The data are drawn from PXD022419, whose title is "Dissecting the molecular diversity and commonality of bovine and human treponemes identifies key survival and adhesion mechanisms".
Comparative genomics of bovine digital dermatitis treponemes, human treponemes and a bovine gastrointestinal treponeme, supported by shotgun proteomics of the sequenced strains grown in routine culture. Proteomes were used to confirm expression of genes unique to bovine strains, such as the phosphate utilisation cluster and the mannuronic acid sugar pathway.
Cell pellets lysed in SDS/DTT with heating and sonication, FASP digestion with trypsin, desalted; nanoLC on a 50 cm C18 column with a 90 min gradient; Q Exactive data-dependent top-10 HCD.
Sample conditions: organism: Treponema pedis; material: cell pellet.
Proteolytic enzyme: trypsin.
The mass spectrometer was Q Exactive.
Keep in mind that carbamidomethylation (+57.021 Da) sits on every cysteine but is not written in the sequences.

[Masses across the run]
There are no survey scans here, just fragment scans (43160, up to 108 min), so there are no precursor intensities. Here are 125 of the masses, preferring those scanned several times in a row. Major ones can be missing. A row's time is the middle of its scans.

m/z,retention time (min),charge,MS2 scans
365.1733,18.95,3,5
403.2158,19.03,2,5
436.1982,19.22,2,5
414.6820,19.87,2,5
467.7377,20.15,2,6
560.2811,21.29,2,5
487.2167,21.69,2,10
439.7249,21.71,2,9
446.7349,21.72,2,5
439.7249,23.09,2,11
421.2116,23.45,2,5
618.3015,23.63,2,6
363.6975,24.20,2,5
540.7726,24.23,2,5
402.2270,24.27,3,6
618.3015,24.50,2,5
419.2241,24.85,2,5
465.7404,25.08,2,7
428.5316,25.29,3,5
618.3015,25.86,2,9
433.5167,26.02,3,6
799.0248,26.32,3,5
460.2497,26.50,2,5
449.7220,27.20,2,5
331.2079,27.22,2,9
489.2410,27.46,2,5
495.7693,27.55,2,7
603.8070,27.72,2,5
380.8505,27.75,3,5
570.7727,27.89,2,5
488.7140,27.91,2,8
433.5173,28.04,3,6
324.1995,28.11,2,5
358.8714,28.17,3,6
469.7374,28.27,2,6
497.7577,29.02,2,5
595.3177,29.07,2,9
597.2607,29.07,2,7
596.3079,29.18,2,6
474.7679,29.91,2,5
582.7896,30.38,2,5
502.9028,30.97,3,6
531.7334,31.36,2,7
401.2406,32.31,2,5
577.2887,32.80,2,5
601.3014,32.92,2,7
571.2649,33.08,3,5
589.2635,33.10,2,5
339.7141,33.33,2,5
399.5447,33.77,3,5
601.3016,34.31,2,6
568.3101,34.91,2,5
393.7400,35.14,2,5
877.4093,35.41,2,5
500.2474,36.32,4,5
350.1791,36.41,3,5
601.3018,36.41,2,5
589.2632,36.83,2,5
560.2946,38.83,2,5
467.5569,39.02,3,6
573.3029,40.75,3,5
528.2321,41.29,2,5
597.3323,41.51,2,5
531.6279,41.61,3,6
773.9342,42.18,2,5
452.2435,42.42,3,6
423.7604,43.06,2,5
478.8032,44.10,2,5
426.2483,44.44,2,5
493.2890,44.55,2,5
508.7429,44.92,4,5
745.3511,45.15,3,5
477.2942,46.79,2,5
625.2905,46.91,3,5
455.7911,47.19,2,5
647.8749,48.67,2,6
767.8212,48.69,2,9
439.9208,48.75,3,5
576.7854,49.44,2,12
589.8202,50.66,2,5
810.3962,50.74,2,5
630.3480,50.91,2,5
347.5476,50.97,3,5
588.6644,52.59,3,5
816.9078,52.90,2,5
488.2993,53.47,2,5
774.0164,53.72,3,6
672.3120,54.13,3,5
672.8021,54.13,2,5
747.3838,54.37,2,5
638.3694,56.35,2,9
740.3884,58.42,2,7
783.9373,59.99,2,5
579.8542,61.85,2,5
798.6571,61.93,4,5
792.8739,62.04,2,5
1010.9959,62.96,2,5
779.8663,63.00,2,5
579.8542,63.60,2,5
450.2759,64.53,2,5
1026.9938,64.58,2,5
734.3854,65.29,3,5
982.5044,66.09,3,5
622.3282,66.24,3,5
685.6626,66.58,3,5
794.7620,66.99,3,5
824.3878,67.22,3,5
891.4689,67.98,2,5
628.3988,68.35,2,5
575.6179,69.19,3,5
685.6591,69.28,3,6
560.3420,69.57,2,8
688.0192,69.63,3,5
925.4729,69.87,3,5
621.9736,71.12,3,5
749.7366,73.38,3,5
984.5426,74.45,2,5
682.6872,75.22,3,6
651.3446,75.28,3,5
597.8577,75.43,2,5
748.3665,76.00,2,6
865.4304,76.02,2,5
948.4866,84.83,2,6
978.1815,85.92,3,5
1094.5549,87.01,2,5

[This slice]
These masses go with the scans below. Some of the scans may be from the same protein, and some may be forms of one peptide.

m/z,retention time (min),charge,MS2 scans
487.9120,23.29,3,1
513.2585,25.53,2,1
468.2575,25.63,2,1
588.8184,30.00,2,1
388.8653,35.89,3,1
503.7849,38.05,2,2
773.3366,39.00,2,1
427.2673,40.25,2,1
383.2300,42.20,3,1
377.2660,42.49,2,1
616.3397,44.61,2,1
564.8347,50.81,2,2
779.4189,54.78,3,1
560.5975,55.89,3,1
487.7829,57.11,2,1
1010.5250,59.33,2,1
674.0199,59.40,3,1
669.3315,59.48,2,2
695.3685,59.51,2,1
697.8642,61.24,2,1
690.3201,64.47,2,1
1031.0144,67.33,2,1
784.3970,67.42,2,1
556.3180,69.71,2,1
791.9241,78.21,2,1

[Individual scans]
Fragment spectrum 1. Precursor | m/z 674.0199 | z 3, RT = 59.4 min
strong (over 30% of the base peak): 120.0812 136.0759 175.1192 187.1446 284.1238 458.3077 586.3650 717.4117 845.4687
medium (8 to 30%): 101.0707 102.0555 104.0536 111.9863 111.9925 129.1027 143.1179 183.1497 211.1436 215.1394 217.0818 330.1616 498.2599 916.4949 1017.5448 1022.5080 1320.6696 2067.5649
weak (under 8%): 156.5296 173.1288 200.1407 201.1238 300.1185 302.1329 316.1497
Ion assignments:
175.12 → y1
458.31 → y4
586.37 → y5
717.41 → y6
845.47 → y7
916.49 → y8
1017.54 → y9
1320.67 → y12
215.14 → b2
330.16 → b3
498.26 → b5-H2O
187.14 → a2
217.08 → SE internal
284.12 → DSV-H2O internal
302.13 → DSV internal
316.15 → LDS internal
101.07 → imm. Q
102.06 → imm. E
104.05 → imm. M
Leading candidate: TLDSVLASSETAQMQGLIR
P(correct): 99%
Other possibilities: none close
From: Uncharacterized protein (TPE_2547, S6A962, Treponema pedis)

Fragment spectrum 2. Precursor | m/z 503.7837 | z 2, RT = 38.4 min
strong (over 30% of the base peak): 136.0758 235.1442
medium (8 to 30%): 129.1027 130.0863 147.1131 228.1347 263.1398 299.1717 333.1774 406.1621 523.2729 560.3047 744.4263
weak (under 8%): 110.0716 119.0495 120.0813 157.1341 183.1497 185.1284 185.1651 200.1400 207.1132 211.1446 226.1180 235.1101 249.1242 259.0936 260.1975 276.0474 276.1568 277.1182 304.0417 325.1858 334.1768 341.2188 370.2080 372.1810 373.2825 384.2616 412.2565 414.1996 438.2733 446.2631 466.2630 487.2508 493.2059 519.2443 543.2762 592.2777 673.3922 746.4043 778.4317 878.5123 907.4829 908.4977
Ion assignments:
147.11 → y1
333.18 → y3
446.26 → y4
560.30 → y5
673.39 → y6
744.43 → y7
907.48 → y8
263.14 → b2
334.18 → b3
129.10 → y1-H2O
130.09 → y1-NH3
543.28 → y5-NH3
235.14 → a2
157.13 → AL-CO internal
185.13 → AL internal
200.14 → LN-CO internal
207.11 → YA-CO internal
228.13 → LN internal
235.11 → YA internal
299.17 → ALN internal
341.22 → LNL internal
412.26 → ALNL internal
414.20 → NLAD internal
136.08 → imm. Y
Leading candidate: VYALNLADK
P(correct): 99%
Other possibilities: none close
From: Uncharacterized protein (TPE_2547, S6A962, Treponema pedis)

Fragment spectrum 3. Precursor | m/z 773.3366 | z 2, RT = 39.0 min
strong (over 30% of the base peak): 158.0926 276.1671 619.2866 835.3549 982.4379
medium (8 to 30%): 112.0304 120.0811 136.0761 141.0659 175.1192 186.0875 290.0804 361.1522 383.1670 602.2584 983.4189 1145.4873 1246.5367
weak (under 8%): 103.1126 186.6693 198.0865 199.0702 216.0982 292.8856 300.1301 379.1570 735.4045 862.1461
Ion assignments:
175.12 → y1
276.17 → y2
619.29 → y5
835.35 → y7
982.44 → y8
1145.49 → y9
1246.54 → y10
186.09 → b2
300.13 → b3
602.26 → y5-NH3
383.17 → b4-H2O
158.09 → a2
198.09 → NT-H2O internal
216.10 → NT internal
120.08 → imm. F
136.08 → imm. Y
Leading candidate: NANTYFSEPMDTR
P(correct): 99%
Other possibilities: none close
From: Uncharacterized protein (TPE_2547, S6A962, Treponema pedis)

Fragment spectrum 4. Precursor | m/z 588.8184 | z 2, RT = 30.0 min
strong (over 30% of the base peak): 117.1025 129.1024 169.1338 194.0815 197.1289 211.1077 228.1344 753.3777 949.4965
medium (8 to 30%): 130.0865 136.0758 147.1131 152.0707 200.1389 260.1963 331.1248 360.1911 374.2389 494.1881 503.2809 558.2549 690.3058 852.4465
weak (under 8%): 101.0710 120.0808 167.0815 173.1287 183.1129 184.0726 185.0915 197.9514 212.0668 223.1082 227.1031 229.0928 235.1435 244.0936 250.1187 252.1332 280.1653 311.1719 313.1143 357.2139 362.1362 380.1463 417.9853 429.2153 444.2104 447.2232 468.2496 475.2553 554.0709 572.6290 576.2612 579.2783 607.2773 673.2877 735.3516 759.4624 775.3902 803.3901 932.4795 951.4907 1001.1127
Ion assignments:
147.11 → y1
260.20 → y2
374.24 → y3
503.28 → y4
753.38 → y6
852.45 → y7
949.50 → y8
475.26 → y8^2
228.13 → b2
803.39 → b7
129.10 → y1-H2O
130.09 → y1-NH3
357.21 → y3-NH3
932.48 → y8-NH3
211.11 → b2-NH3
200.14 → a2
169.13 → PV-CO internal
197.13 → PV internal
244.09 → EN internal
313.11 → SEN-H2O internal
331.12 → SEN internal
360.19 → PVY internal
362.14 → YSE-H2O internal
380.15 → YSE internal
444.21 → SENL internal
447.22 → PVYS internal
494.19 → YSEN internal
690.31 → PVYSEN internal
101.07 → imm. Q
136.08 → imm. Y
Leading candidate: VQPVYSENLK
P(correct): 99%
Other possibilities: none close
From: Uncharacterized protein (TPE_2547, S6A962, Treponema pedis)

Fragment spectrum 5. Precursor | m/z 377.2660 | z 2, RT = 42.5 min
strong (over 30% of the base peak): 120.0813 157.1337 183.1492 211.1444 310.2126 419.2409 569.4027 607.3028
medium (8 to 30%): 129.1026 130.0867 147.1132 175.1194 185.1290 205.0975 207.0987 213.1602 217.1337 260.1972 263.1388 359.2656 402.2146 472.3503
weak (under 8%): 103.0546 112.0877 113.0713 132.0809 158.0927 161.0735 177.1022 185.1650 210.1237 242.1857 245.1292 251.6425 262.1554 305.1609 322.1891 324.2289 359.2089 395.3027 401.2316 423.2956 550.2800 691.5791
Ion assignments:
147.11 → y1
260.20 → y2
359.27 → y3
472.35 → y4
569.40 → y5
185.13 → b2
129.10 → y1-H2O
130.09 → y1-NH3
242.19 → y2-H2O
157.13 → a2
310.21 → PLV internal
324.23 → LPL internal
423.30 → LPLV internal
Leading candidate: ALPLVLK
P(correct): 90%
Other possibilities: none close
From: Uncharacterized protein (TPE_2547, S6A962, Treponema pedis)

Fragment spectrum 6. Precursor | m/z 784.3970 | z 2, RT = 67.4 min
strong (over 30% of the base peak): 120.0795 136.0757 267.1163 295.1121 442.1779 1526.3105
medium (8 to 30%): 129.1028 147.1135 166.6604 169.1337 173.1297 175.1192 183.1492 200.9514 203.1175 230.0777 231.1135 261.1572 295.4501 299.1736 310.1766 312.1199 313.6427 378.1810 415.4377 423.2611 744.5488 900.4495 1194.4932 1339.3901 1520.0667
Ion assignments:
147.11 → y1
310.18 → y2
423.26 → y3
900.45 → y8
295.11 → b2
442.18 → b3
129.10 → y1-H2O
231.11 → b2-CH4SO
378.18 → b3-CH4SO
267.12 → a2
120.08 → imm. F
136.08 → imm. Y
Leading candidate: M(+15.99)FFLIADAGYLYK
P(correct): 80%
Other possibilities: another sequence or form, 20%
From: Uncharacterized protein (TPE_2547, S6A962, Treponema pedis), if the peptide is right

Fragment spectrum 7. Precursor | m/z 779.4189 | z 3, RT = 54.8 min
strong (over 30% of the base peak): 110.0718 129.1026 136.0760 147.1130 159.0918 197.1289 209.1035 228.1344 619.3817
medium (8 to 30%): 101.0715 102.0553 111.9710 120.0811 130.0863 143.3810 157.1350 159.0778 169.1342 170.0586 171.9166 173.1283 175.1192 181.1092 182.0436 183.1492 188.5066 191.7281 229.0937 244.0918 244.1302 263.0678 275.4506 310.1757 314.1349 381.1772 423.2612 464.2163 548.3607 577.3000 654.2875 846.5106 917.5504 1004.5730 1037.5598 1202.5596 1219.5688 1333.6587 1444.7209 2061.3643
Ion assignments:
147.11 → y1
310.18 → y2
423.26 → y3
619.38 → y5
846.51 → y7
917.55 → y8
1004.57 → y9
577.30 → b5
129.10 → y1-H2O
130.09 → y1-NH3
1202.56 → b11-NH3
314.13 → PSE internal
464.22 → KDGY internal
101.07 → imm. Q
102.06 → imm. E
136.08 → imm. Y
Leading candidate: IKDGYPSELESISAVQPVLYK
P(correct): 90%
Other possibilities: none close
From: Uncharacterized protein (TPE_2547, S6A962, Treponema pedis)

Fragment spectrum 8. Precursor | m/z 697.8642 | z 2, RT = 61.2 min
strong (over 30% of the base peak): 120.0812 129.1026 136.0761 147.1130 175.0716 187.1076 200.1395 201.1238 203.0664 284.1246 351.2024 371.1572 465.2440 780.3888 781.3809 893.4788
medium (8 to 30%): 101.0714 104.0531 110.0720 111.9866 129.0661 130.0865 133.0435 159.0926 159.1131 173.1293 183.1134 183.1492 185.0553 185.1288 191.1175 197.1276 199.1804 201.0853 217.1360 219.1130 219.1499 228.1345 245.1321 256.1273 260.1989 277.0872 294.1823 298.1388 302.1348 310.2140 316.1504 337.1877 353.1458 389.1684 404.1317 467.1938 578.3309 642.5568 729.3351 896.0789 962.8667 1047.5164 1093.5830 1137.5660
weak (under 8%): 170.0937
Ion assignments:
147.11 → y1
294.18 → y2
351.20 → y3
465.24 → y4
578.33 → y5
780.39 → y7
893.48 → y8
1093.58 → y10
203.07 → b2
302.13 → b3
389.17 → b4
129.10 → y1-H2O
130.09 → y1-NH3
185.06 → b2-H2O
284.12 → b3-H2O
371.16 → b4-H2O
175.07 → a2
159.11 → SV-CO internal
173.13 → SI-CO internal
183.11 → SI-H2O internal
187.11 → SV internal
200.14 → IN-CO internal
201.12 → SI internal
228.13 → IN internal
298.14 → LSD-H2O internal
316.15 → LSD internal
120.08 → imm. F
Leading candidate: DSVSILSDINGFK
P(correct): 99%
Other possibilities: none close
From: Uncharacterized protein (TPE_2547, S6A962, Treponema pedis)

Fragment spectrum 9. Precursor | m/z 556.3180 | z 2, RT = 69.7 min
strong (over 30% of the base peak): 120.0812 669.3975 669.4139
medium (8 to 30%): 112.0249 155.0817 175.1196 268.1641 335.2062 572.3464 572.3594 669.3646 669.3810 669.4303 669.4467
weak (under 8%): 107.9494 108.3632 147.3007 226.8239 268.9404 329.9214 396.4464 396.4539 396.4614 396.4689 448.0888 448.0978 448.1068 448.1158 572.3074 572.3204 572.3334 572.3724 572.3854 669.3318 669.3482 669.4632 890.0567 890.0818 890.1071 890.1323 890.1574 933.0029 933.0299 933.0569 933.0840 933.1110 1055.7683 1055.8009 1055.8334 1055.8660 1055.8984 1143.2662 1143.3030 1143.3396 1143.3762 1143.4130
Ion assignments:
175.12 → y1
572.35 → y5
669.40 → y6
335.21 → y6^2
155.08 → a2
268.16 → IPG internal
120.08 → imm. F
Leading candidate: (-17.03)-QAFIPGILNR
P(correct): 85%
Other possibilities: another sequence or form, 15%
From: Uncharacterized protein (TPE_2547, S6A962, Treponema pedis)

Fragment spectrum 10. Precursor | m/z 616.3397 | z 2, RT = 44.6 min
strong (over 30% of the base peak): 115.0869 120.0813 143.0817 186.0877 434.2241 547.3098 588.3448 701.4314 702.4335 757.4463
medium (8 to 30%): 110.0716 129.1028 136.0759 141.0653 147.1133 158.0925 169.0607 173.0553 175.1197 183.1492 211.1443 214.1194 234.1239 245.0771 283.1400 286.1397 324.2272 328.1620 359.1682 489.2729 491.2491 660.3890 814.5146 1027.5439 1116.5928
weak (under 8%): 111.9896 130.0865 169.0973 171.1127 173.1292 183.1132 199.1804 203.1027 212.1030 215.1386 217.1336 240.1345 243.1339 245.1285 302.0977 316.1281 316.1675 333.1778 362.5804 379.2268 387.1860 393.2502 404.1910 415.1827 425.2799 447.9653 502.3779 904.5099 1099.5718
Ion assignments:
147.11 → y1
333.18 → y3
434.22 → y4
547.31 → y5
660.39 → y6
757.45 → y7
379.23 → y7^2
904.51 → y8
143.08 → b2
214.12 → b3
328.16 → b4
129.10 → y1-H2O
130.09 → y1-NH3
115.09 → a2
324.23 → PIL internal
404.19 → AANF internal
425.28 → PILT internal
120.08 → imm. F
Leading candidate: AAANFPILTGEK
P(correct): 99%
Other possibilities: none close
From: Uncharacterized protein (TPE_2547, S6A962, Treponema pedis)
Probable second peptide in the scan: LGDEIIVNTVR [z=2] - b2 171.11, y1 175.12, b3 286.14, b4 415.18, y5 588.34, y6 701.43, y7 814.51

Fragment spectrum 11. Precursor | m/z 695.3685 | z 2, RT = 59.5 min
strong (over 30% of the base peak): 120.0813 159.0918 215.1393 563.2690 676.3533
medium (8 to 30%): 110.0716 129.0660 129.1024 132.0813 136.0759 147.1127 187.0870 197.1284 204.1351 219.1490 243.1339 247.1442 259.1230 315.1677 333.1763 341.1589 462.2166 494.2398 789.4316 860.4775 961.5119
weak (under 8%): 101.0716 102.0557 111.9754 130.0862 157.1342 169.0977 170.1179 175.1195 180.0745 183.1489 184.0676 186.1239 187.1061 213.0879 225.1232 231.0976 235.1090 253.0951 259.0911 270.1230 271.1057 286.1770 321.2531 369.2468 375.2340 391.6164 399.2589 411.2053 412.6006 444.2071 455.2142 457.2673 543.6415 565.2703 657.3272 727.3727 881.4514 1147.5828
Ion assignments:
147.11 → y1
204.14 → y2
333.18 → y3
462.22 → y4
563.27 → y5
676.35 → y6
789.43 → y7
860.48 → y8
961.51 → y9
1147.58 → y10
243.13 → b2
129.10 → y1-H2O
130.09 → y1-NH3
186.12 → y2-H2O
187.11 → y2-NH3
315.17 → y3-H2O
444.21 → y4-H2O
225.12 → b2-H2O
411.21 → b3-H2O
102.06 → a1
215.14 → a2
213.09 → TE-H2O internal
231.10 → TE internal
259.09 → EE internal
286.18 → TAI internal
399.26 → TAIL internal
457.27 → ILTE internal
159.09 → imm. W
Leading candidate: EIWTAILTEEGK
P(correct): 99%
Other possibilities: none close
From: Uncharacterized protein (TPE_2547, S6A962, Treponema pedis)

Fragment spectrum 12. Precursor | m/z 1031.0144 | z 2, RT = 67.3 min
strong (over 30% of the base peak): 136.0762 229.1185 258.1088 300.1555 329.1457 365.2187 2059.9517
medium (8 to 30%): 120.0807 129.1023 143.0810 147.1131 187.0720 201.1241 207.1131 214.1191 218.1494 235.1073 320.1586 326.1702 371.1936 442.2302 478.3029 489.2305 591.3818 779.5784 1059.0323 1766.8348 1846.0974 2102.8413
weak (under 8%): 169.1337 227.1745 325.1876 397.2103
Ion assignments:
147.11 → y1
218.15 → y2
365.22 → y3
478.30 → y4
591.38 → y5
229.12 → b2
300.16 → b3
371.19 → b4
442.23 → b5
129.10 → y1-H2O
201.12 → a2
143.08 → AA internal
187.07 → DA internal
207.11 → AY-CO internal
214.12 → AAA internal
227.17 → LI internal
235.11 → AY internal
258.11 → DAA internal
320.16 → TAF internal
329.15 → DAAA internal
120.08 → imm. F
136.08 → imm. Y
Leading candidate: LDAAAYGTDSGETAFLIFAK
P(correct): 90%
Other possibilities: none close
From: Uncharacterized protein (TPE_2547, S6A962, Treponema pedis)

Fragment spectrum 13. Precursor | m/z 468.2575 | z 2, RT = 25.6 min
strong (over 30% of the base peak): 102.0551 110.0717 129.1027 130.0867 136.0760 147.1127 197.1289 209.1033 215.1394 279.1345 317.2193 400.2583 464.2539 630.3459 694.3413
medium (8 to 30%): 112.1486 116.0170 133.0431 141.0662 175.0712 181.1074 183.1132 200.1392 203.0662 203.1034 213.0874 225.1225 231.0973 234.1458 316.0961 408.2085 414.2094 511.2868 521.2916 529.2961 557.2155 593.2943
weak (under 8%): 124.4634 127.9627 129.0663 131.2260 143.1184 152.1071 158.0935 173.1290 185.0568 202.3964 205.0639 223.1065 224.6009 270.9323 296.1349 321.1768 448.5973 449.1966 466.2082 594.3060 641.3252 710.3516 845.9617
Ion assignments:
147.11 → y1
234.15 → y2
321.18 → y3
408.21 → y4
521.29 → y5
203.07 → b2
129.10 → y1-H2O
130.09 → y1-NH3
185.06 → b2-H2O
175.07 → a2
Leading candidate: DSVIISSSK
P(correct): 90%
Other possibilities: none close
From: Uncharacterized protein (TPE_2547, S6A962, Treponema pedis)

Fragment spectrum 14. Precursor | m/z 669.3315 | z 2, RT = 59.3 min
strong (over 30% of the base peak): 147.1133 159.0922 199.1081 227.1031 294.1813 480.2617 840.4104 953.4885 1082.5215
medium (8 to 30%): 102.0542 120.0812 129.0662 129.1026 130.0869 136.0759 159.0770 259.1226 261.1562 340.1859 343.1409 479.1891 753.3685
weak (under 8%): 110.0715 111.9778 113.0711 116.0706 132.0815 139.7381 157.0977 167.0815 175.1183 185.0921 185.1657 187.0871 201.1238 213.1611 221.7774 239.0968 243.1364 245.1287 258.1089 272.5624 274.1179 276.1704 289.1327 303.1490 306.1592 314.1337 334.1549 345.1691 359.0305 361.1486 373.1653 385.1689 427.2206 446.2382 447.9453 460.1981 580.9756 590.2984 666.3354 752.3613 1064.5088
Ion assignments:
147.11 → y1
294.18 → y2
480.26 → y3
666.34 → y4
753.37 → y5
840.41 → y6
953.49 → y7
1082.52 → y8
590.30 → y9^2
159.08 → b2
385.17 → b4
129.10 → y1-H2O
130.09 → y1-NH3
276.17 → y2-H2O
1064.51 → y8-H2O
157.10 → SP-CO internal
167.08 → SP-H2O internal
185.09 → SP internal
199.11 → PE-CO internal
201.12 → LS internal
227.10 → PE internal
243.14 → EL internal
274.12 → SW internal
306.16 → WF-CO internal
314.13 → SPE internal
334.15 → WF internal
340.19 → PEL internal
343.14 → SSW-H2O internal
345.17 → WW-CO internal
361.15 → SSW internal
373.17 → WW internal
427.22 → SPEL internal
460.20 → SWW internal
102.05 → imm. E
120.08 → imm. F
159.09 → imm. W
Leading candidate: ASPELSSWWFK
P(correct): 99%
Other possibilities: none close
From: Uncharacterized protein (TPE_2547, S6A962, Treponema pedis)

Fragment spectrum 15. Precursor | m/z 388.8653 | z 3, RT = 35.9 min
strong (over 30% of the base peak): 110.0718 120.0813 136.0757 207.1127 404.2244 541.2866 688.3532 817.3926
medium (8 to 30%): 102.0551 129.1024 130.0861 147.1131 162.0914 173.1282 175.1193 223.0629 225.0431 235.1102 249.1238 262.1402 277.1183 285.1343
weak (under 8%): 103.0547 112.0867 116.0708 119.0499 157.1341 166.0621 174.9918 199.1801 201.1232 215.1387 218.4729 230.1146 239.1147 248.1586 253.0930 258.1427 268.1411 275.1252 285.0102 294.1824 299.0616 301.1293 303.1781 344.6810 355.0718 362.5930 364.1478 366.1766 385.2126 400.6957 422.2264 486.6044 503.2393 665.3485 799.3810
Ion assignments:
175.12 → y1
303.18 → y2
404.22 → y3
541.29 → y4
688.35 → y5
344.68 → y5^2
817.39 → y6
201.12 → b2
262.14 → y4-H2O^2
799.38 → y6-H2O
173.13 → a2
207.11 → SF-CO internal
230.11 → TQ internal
235.11 → SF internal
239.11 → HT internal
249.12 → FE-CO internal
277.12 → FE internal
285.13 → FH internal
364.15 → SFE internal
102.06 → imm. E
110.07 → imm. H
112.09 → imm. R-NH3
120.08 → imm. F
Leading candidate: LSFEFHTQR
P(correct): 99%
Other possibilities: none close
From: Uncharacterized protein (TPE_2547, S6A962, Treponema pedis)

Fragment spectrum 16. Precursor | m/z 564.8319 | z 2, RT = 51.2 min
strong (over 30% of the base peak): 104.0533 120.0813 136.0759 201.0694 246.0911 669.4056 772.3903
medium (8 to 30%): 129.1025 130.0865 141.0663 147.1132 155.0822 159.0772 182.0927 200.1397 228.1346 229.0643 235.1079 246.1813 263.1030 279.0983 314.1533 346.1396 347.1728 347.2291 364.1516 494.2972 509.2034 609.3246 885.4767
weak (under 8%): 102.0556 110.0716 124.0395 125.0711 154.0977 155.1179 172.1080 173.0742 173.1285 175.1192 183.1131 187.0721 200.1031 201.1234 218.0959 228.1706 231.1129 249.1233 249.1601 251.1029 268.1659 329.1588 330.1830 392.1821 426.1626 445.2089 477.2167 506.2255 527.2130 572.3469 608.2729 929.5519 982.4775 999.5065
Against scan 9, the neutral mass is about 17.03 Da heavier. The peaks in common include scan 9's y1, y5 and y6.
Ion assignments:
175.12 → y1
572.35 → y5
669.41 → y6
929.55 → y8
200.10 → b2
347.17 → b3
182.09 → b2-H2O
329.16 → b3-H2O
172.11 → a2
120.08 → imm. F
Leading candidate: QAFIPGILNR
P(correct): 98%
Other possibilities: none close
From: Uncharacterized protein (TPE_2547, S6A962, Treponema pedis)
Probable second peptide in the scan: MNIYDFTVK [z=2] - y1 147.11, b2 246.09, y2 246.18, y3 347.23, y4 494.30, y5 609.32, y6 772.39, y7 885.48

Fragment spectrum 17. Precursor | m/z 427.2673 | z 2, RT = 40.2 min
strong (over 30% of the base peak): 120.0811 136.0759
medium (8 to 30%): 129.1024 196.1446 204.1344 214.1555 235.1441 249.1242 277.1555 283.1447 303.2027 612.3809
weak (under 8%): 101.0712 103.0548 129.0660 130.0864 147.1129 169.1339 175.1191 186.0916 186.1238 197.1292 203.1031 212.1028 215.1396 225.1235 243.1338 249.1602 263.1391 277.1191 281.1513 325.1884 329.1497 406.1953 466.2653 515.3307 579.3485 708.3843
Ion assignments:
175.12 → y1
515.33 → y4
612.38 → y5
225.12 → b2-NH3
101.07 → a1
214.16 → a2
Leading candidate: QIPNLLR
P(correct): 90%
Other possibilities: none close
From: Uncharacterized protein (TPE_2547, S6A962, Treponema pedis)

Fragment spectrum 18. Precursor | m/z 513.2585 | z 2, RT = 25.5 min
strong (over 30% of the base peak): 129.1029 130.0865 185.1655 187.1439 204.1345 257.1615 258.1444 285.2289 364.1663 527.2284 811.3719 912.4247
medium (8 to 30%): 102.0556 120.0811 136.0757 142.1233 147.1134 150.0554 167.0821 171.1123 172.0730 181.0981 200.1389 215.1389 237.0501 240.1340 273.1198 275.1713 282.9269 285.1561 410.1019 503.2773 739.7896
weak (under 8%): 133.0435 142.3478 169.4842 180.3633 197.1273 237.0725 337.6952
Ion assignments:
147.11 → y1
204.13 → y2
364.17 → y3
527.23 → y4
811.37 → y7
912.42 → y8
215.14 → b2
129.10 → y1-H2O
130.09 → y1-NH3
197.13 → b2-H2O
187.14 → a2
172.07 → GN internal
273.12 → TGN internal
285.16 → GNI internal
133.04 → imm. C(cam)
136.08 → imm. Y
Leading candidate: ITGNIYCGK
P(correct): 99%
Other possibilities: none close
From: Uncharacterized protein (TPE_2547, S6A962, Treponema pedis)

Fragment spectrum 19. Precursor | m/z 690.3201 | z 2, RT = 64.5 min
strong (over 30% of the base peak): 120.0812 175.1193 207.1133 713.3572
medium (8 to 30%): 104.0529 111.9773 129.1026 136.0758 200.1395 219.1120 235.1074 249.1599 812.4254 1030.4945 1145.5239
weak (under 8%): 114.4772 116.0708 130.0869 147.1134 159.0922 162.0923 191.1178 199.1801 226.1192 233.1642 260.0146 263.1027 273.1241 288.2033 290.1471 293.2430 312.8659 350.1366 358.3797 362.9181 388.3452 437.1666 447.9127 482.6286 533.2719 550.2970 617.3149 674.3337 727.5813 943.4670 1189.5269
Ion assignments:
175.12 → y1
290.15 → y2
550.30 → y4
713.36 → y5
812.43 → y6
943.47 → y7
1030.49 → y8
1145.52 → y9
235.11 → b2
350.14 → b3
437.17 → b4
273.12 → y2-NH3
533.27 → y4-NH3
207.11 → a2
263.10 → FD internal
104.05 → imm. M
120.08 → imm. F
136.08 → imm. Y
Leading candidate: SFDSMVYLFDR
P(correct): 99%
Other possibilities: none close
From: Uncharacterized protein (TPE_2547, S6A962, Treponema pedis)

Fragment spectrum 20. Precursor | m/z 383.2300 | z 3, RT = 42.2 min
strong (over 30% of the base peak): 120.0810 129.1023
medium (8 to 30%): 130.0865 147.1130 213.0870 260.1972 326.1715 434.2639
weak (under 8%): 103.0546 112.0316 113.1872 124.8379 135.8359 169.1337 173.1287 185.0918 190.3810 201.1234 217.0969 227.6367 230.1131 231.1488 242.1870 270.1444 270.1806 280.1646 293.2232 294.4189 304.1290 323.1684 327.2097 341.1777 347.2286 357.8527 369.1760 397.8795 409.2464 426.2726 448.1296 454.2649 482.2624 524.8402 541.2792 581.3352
Ion assignments:
147.11 → y1
260.20 → y2
347.23 → y3
434.26 → y4
581.34 → y5
242.19 → b2
454.26 → b4
227.64 → b4^2
129.10 → y1-H2O
130.09 → y1-NH3
426.27 → a4
173.13 → SI-CO internal
185.09 → PD-CO internal
201.12 → SI internal
213.09 → PD internal
326.17 → PDL internal
120.08 → imm. F
Leading candidate: IKPDLFSSIK
P(correct): 99%
Other possibilities: none close
From: Uncharacterized protein (TPE_2547, S6A962, Treponema pedis)

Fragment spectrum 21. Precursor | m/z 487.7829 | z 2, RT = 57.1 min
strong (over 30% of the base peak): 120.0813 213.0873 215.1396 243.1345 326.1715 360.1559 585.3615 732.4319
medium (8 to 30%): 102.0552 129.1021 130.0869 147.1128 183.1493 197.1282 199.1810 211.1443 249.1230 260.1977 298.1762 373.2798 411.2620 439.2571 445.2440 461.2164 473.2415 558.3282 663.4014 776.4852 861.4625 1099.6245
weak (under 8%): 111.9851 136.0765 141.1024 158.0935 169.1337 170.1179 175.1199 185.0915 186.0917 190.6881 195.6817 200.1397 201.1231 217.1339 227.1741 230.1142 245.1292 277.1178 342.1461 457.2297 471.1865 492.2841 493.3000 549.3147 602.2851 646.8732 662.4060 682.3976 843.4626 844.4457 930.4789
Ion assignments:
147.11 → y1
260.20 → y2
373.28 → y3
585.36 → y5
732.43 → y6
861.46 → y7
243.13 → b2
602.29 → b5
129.10 → y1-H2O
130.09 → y1-NH3
843.46 → y7-H2O
844.45 → y7-NH3
215.14 → a2
185.09 → PD-CO internal
199.18 → LL-CO internal
213.09 → PD internal
217.13 → FP-CO internal
227.17 → LL internal
245.13 → FP internal
249.12 → EF-CO internal
277.12 → EF internal
326.17 → PDL internal
360.16 → FPD internal
439.26 → PDLL internal
473.24 → FPDL internal
102.06 → imm. E
120.08 → imm. F
Leading candidate: IEFPDLLK
P(correct): 99%
Other possibilities: none close
From: Uncharacterized protein (TPE_2547, S6A962, Treponema pedis)

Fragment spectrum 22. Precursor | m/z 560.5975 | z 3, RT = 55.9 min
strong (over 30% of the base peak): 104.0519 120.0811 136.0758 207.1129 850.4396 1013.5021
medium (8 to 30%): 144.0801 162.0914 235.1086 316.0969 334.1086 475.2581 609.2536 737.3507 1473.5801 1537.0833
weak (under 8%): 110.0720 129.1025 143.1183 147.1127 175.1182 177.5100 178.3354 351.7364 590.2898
Relative to scan 19, this peptide measures about 300.15 Da heavier. Recurring here: that scan's b2. Shifted by that mass: that scan's y1 to 475.26 (y4 here), y2 to 590.29 (y5 here), y4 to 850.44 (y7 here), y5 to 1013.50 (y8 here).
Ion assignments:
147.11 → y1
475.26 → y4
590.29 → y5
737.35 → y6
850.44 → y7
1013.50 → y8
235.11 → b2
129.10 → y1-H2O
207.11 → a2
316.10 → DSM-H2O internal
334.11 → DSM internal
104.05 → imm. M
120.08 → imm. F
136.08 → imm. Y
Leading candidate: SFDSMVYLFDRDGK
P(correct): 99%
Other possibilities: none close
From: Uncharacterized protein (TPE_2547, S6A962, Treponema pedis)

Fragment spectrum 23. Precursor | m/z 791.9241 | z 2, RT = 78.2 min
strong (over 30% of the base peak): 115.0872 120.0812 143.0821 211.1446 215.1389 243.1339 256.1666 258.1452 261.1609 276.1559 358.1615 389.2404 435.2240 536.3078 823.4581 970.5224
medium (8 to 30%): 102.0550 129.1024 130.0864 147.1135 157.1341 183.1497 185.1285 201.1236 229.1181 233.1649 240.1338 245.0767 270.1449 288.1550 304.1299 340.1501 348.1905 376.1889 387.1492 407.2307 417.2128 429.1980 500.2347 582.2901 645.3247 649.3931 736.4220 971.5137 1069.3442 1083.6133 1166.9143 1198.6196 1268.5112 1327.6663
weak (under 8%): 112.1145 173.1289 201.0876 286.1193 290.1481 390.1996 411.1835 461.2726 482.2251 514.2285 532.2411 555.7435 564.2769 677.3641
Ion assignments:
147.11 → y1
276.16 → y2
389.24 → y3
536.31 → y4
649.39 → y5
736.42 → y6
823.46 → y7
970.52 → y8
1083.61 → y9
1198.62 → y10
1327.67 → y11
143.08 → b2
256.17 → b3
500.23 → b5
129.10 → y1-H2O
130.09 → y1-NH3
258.15 → y2-H2O
482.23 → b5-H2O
115.09 → a2
157.13 → AL-CO internal
173.13 → SI-CO internal
185.13 → AL internal
201.12 → SI internal
215.14 → LE-CO internal
229.12 → DI internal
233.16 → IF-CO internal
243.13 → LE internal
245.08 → ED internal
261.16 → IF internal
270.14 → SSI-H2O internal
288.16 → SSI internal
340.15 → LED-H2O internal
348.19 → IFS internal
358.16 → LED internal
376.19 → DIF internal
429.20 → ALED internal
435.22 → IFSS internal
102.06 → imm. E
120.08 → imm. F
Leading candidate: AALEDIFSSIFIEK
P(correct): 99%
Other possibilities: none close
From: Uncharacterized protein (TPE_2547, S6A962, Treponema pedis)

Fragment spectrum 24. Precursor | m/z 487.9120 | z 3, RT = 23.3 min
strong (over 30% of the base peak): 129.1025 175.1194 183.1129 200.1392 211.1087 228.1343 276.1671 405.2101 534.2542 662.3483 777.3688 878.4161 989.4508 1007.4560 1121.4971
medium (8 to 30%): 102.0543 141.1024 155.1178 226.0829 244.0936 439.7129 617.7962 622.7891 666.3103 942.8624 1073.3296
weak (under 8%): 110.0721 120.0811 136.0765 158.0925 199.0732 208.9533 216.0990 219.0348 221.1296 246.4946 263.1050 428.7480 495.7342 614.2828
Ion assignments:
175.12 → y1
276.17 → y2
405.21 → y3
534.25 → y4
662.35 → y5
777.37 → y6
878.42 → y7
439.71 → y7^2
1007.46 → y8
1121.50 → y9
617.80 → y10^2
228.13 → b2
158.09 → y1-NH3
989.45 → y8-H2O
666.31 → y11-NH3^2
211.11 → b2-NH3
200.14 → a2
216.10 → NE-CO internal
226.08 → NE-H2O internal
244.09 → NE internal
102.05 → imm. E
Leading candidate: INLNETDKEETR
P(correct): 99%
Other possibilities: none close
From: Uncharacterized protein (TPE_2547, S6A962, Treponema pedis)

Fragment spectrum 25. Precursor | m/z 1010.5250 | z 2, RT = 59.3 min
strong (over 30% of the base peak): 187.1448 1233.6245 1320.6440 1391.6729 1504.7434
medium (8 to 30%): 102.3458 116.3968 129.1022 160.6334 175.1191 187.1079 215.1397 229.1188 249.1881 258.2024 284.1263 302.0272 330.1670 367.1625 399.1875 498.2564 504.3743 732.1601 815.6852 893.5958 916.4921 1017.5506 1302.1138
Same neutral mass as scan 1, in a different charge state and at about the same time. Shared peaks include scan 1's b2, b3, y1, y8, y9 and y12.
Ion assignments:
175.12 → y1
916.49 → y8
1017.55 → y9
1233.62 → y11
1320.64 → y12
1391.67 → y13
215.14 → b2
330.17 → b3
399.19 → b4-H2O
498.26 → b5-H2O
187.14 → a2
187.11 → SV internal
229.12 → LD internal
Leading candidate: TLDSVLASSETAQMQGLIR
P(correct): 90%
Other possibilities: none close
From: Uncharacterized protein (TPE_2547, S6A962, Treponema pedis)

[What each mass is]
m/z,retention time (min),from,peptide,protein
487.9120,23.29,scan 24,INLNETDKEETR,Uncharacterized protein (S6A962)
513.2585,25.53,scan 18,ITGNIYCGK,Uncharacterized protein (S6A962)
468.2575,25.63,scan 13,DSVIISSSK,Uncharacterized protein (S6A962)
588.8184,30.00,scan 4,VQPVYSENLK,Uncharacterized protein (S6A962)
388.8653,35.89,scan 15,LSFEFHTQR,Uncharacterized protein (S6A962)
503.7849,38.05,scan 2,VYALNLADK,Uncharacterized protein (S6A962)
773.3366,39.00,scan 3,NANTYFSEPMDTR,Uncharacterized protein (S6A962)
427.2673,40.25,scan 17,QIPNLLR,Uncharacterized protein (S6A962)
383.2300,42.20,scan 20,IKPDLFSSIK,Uncharacterized protein (S6A962)
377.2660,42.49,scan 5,ALPLVLK,Uncharacterized protein (S6A962)
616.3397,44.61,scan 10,AAANFPILTGEK,Uncharacterized protein (S6A962)
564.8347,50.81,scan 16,QAFIPGILNR,Uncharacterized protein (S6A962)
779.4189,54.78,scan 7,IKDGYPSELESISAVQPVLYK,Uncharacterized protein (S6A962)
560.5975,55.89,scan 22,SFDSMVYLFDRDGK,Uncharacterized protein (S6A962)
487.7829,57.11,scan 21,IEFPDLLK,Uncharacterized protein (S6A962)
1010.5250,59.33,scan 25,TLDSVLASSETAQMQGLIR,Uncharacterized protein (S6A962)
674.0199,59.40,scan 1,TLDSVLASSETAQMQGLIR,Uncharacterized protein (S6A962)
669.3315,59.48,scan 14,ASPELSSWWFK,Uncharacterized protein (S6A962)
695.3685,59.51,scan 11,EIWTAILTEEGK,Uncharacterized protein (S6A962)
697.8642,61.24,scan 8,DSVSILSDINGFK,Uncharacterized protein (S6A962)
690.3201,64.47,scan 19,SFDSMVYLFDR,Uncharacterized protein (S6A962)
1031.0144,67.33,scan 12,LDAAAYGTDSGETAFLIFAK,Uncharacterized protein (S6A962)
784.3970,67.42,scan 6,M(+15.99)FFLIADAGYLYK (uncertain),"Uncharacterized protein (S6A962), if the peptide is right"
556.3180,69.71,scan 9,(-17.03)-QAFIPGILNR,Uncharacterized protein (S6A962)
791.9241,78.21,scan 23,AALEDIFSSIFIEK,Uncharacterized protein (S6A962)

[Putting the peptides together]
- Scans 1, 2, 3, 4, 5, 7, 8, 9, 10, 11, 12, 13, 14, 15, 16, 17, 18, 19, 20, 21, 22, 23, 24 and 25: 22 peptides of Uncharacterized protein (TPE_2547, S6A962, Treponema pedis). These scans cover residues 32-43, 145-163, 167-177, 184-203, 213-229, 258-266, 294-306, 362-371, 458-471, 485-492, 563-569, 596-604, 624-632, 648-656, 699-710, 738-750, 768-802, 807-818 and 842-851 of its 957 residues. Scan 6 may belong here too.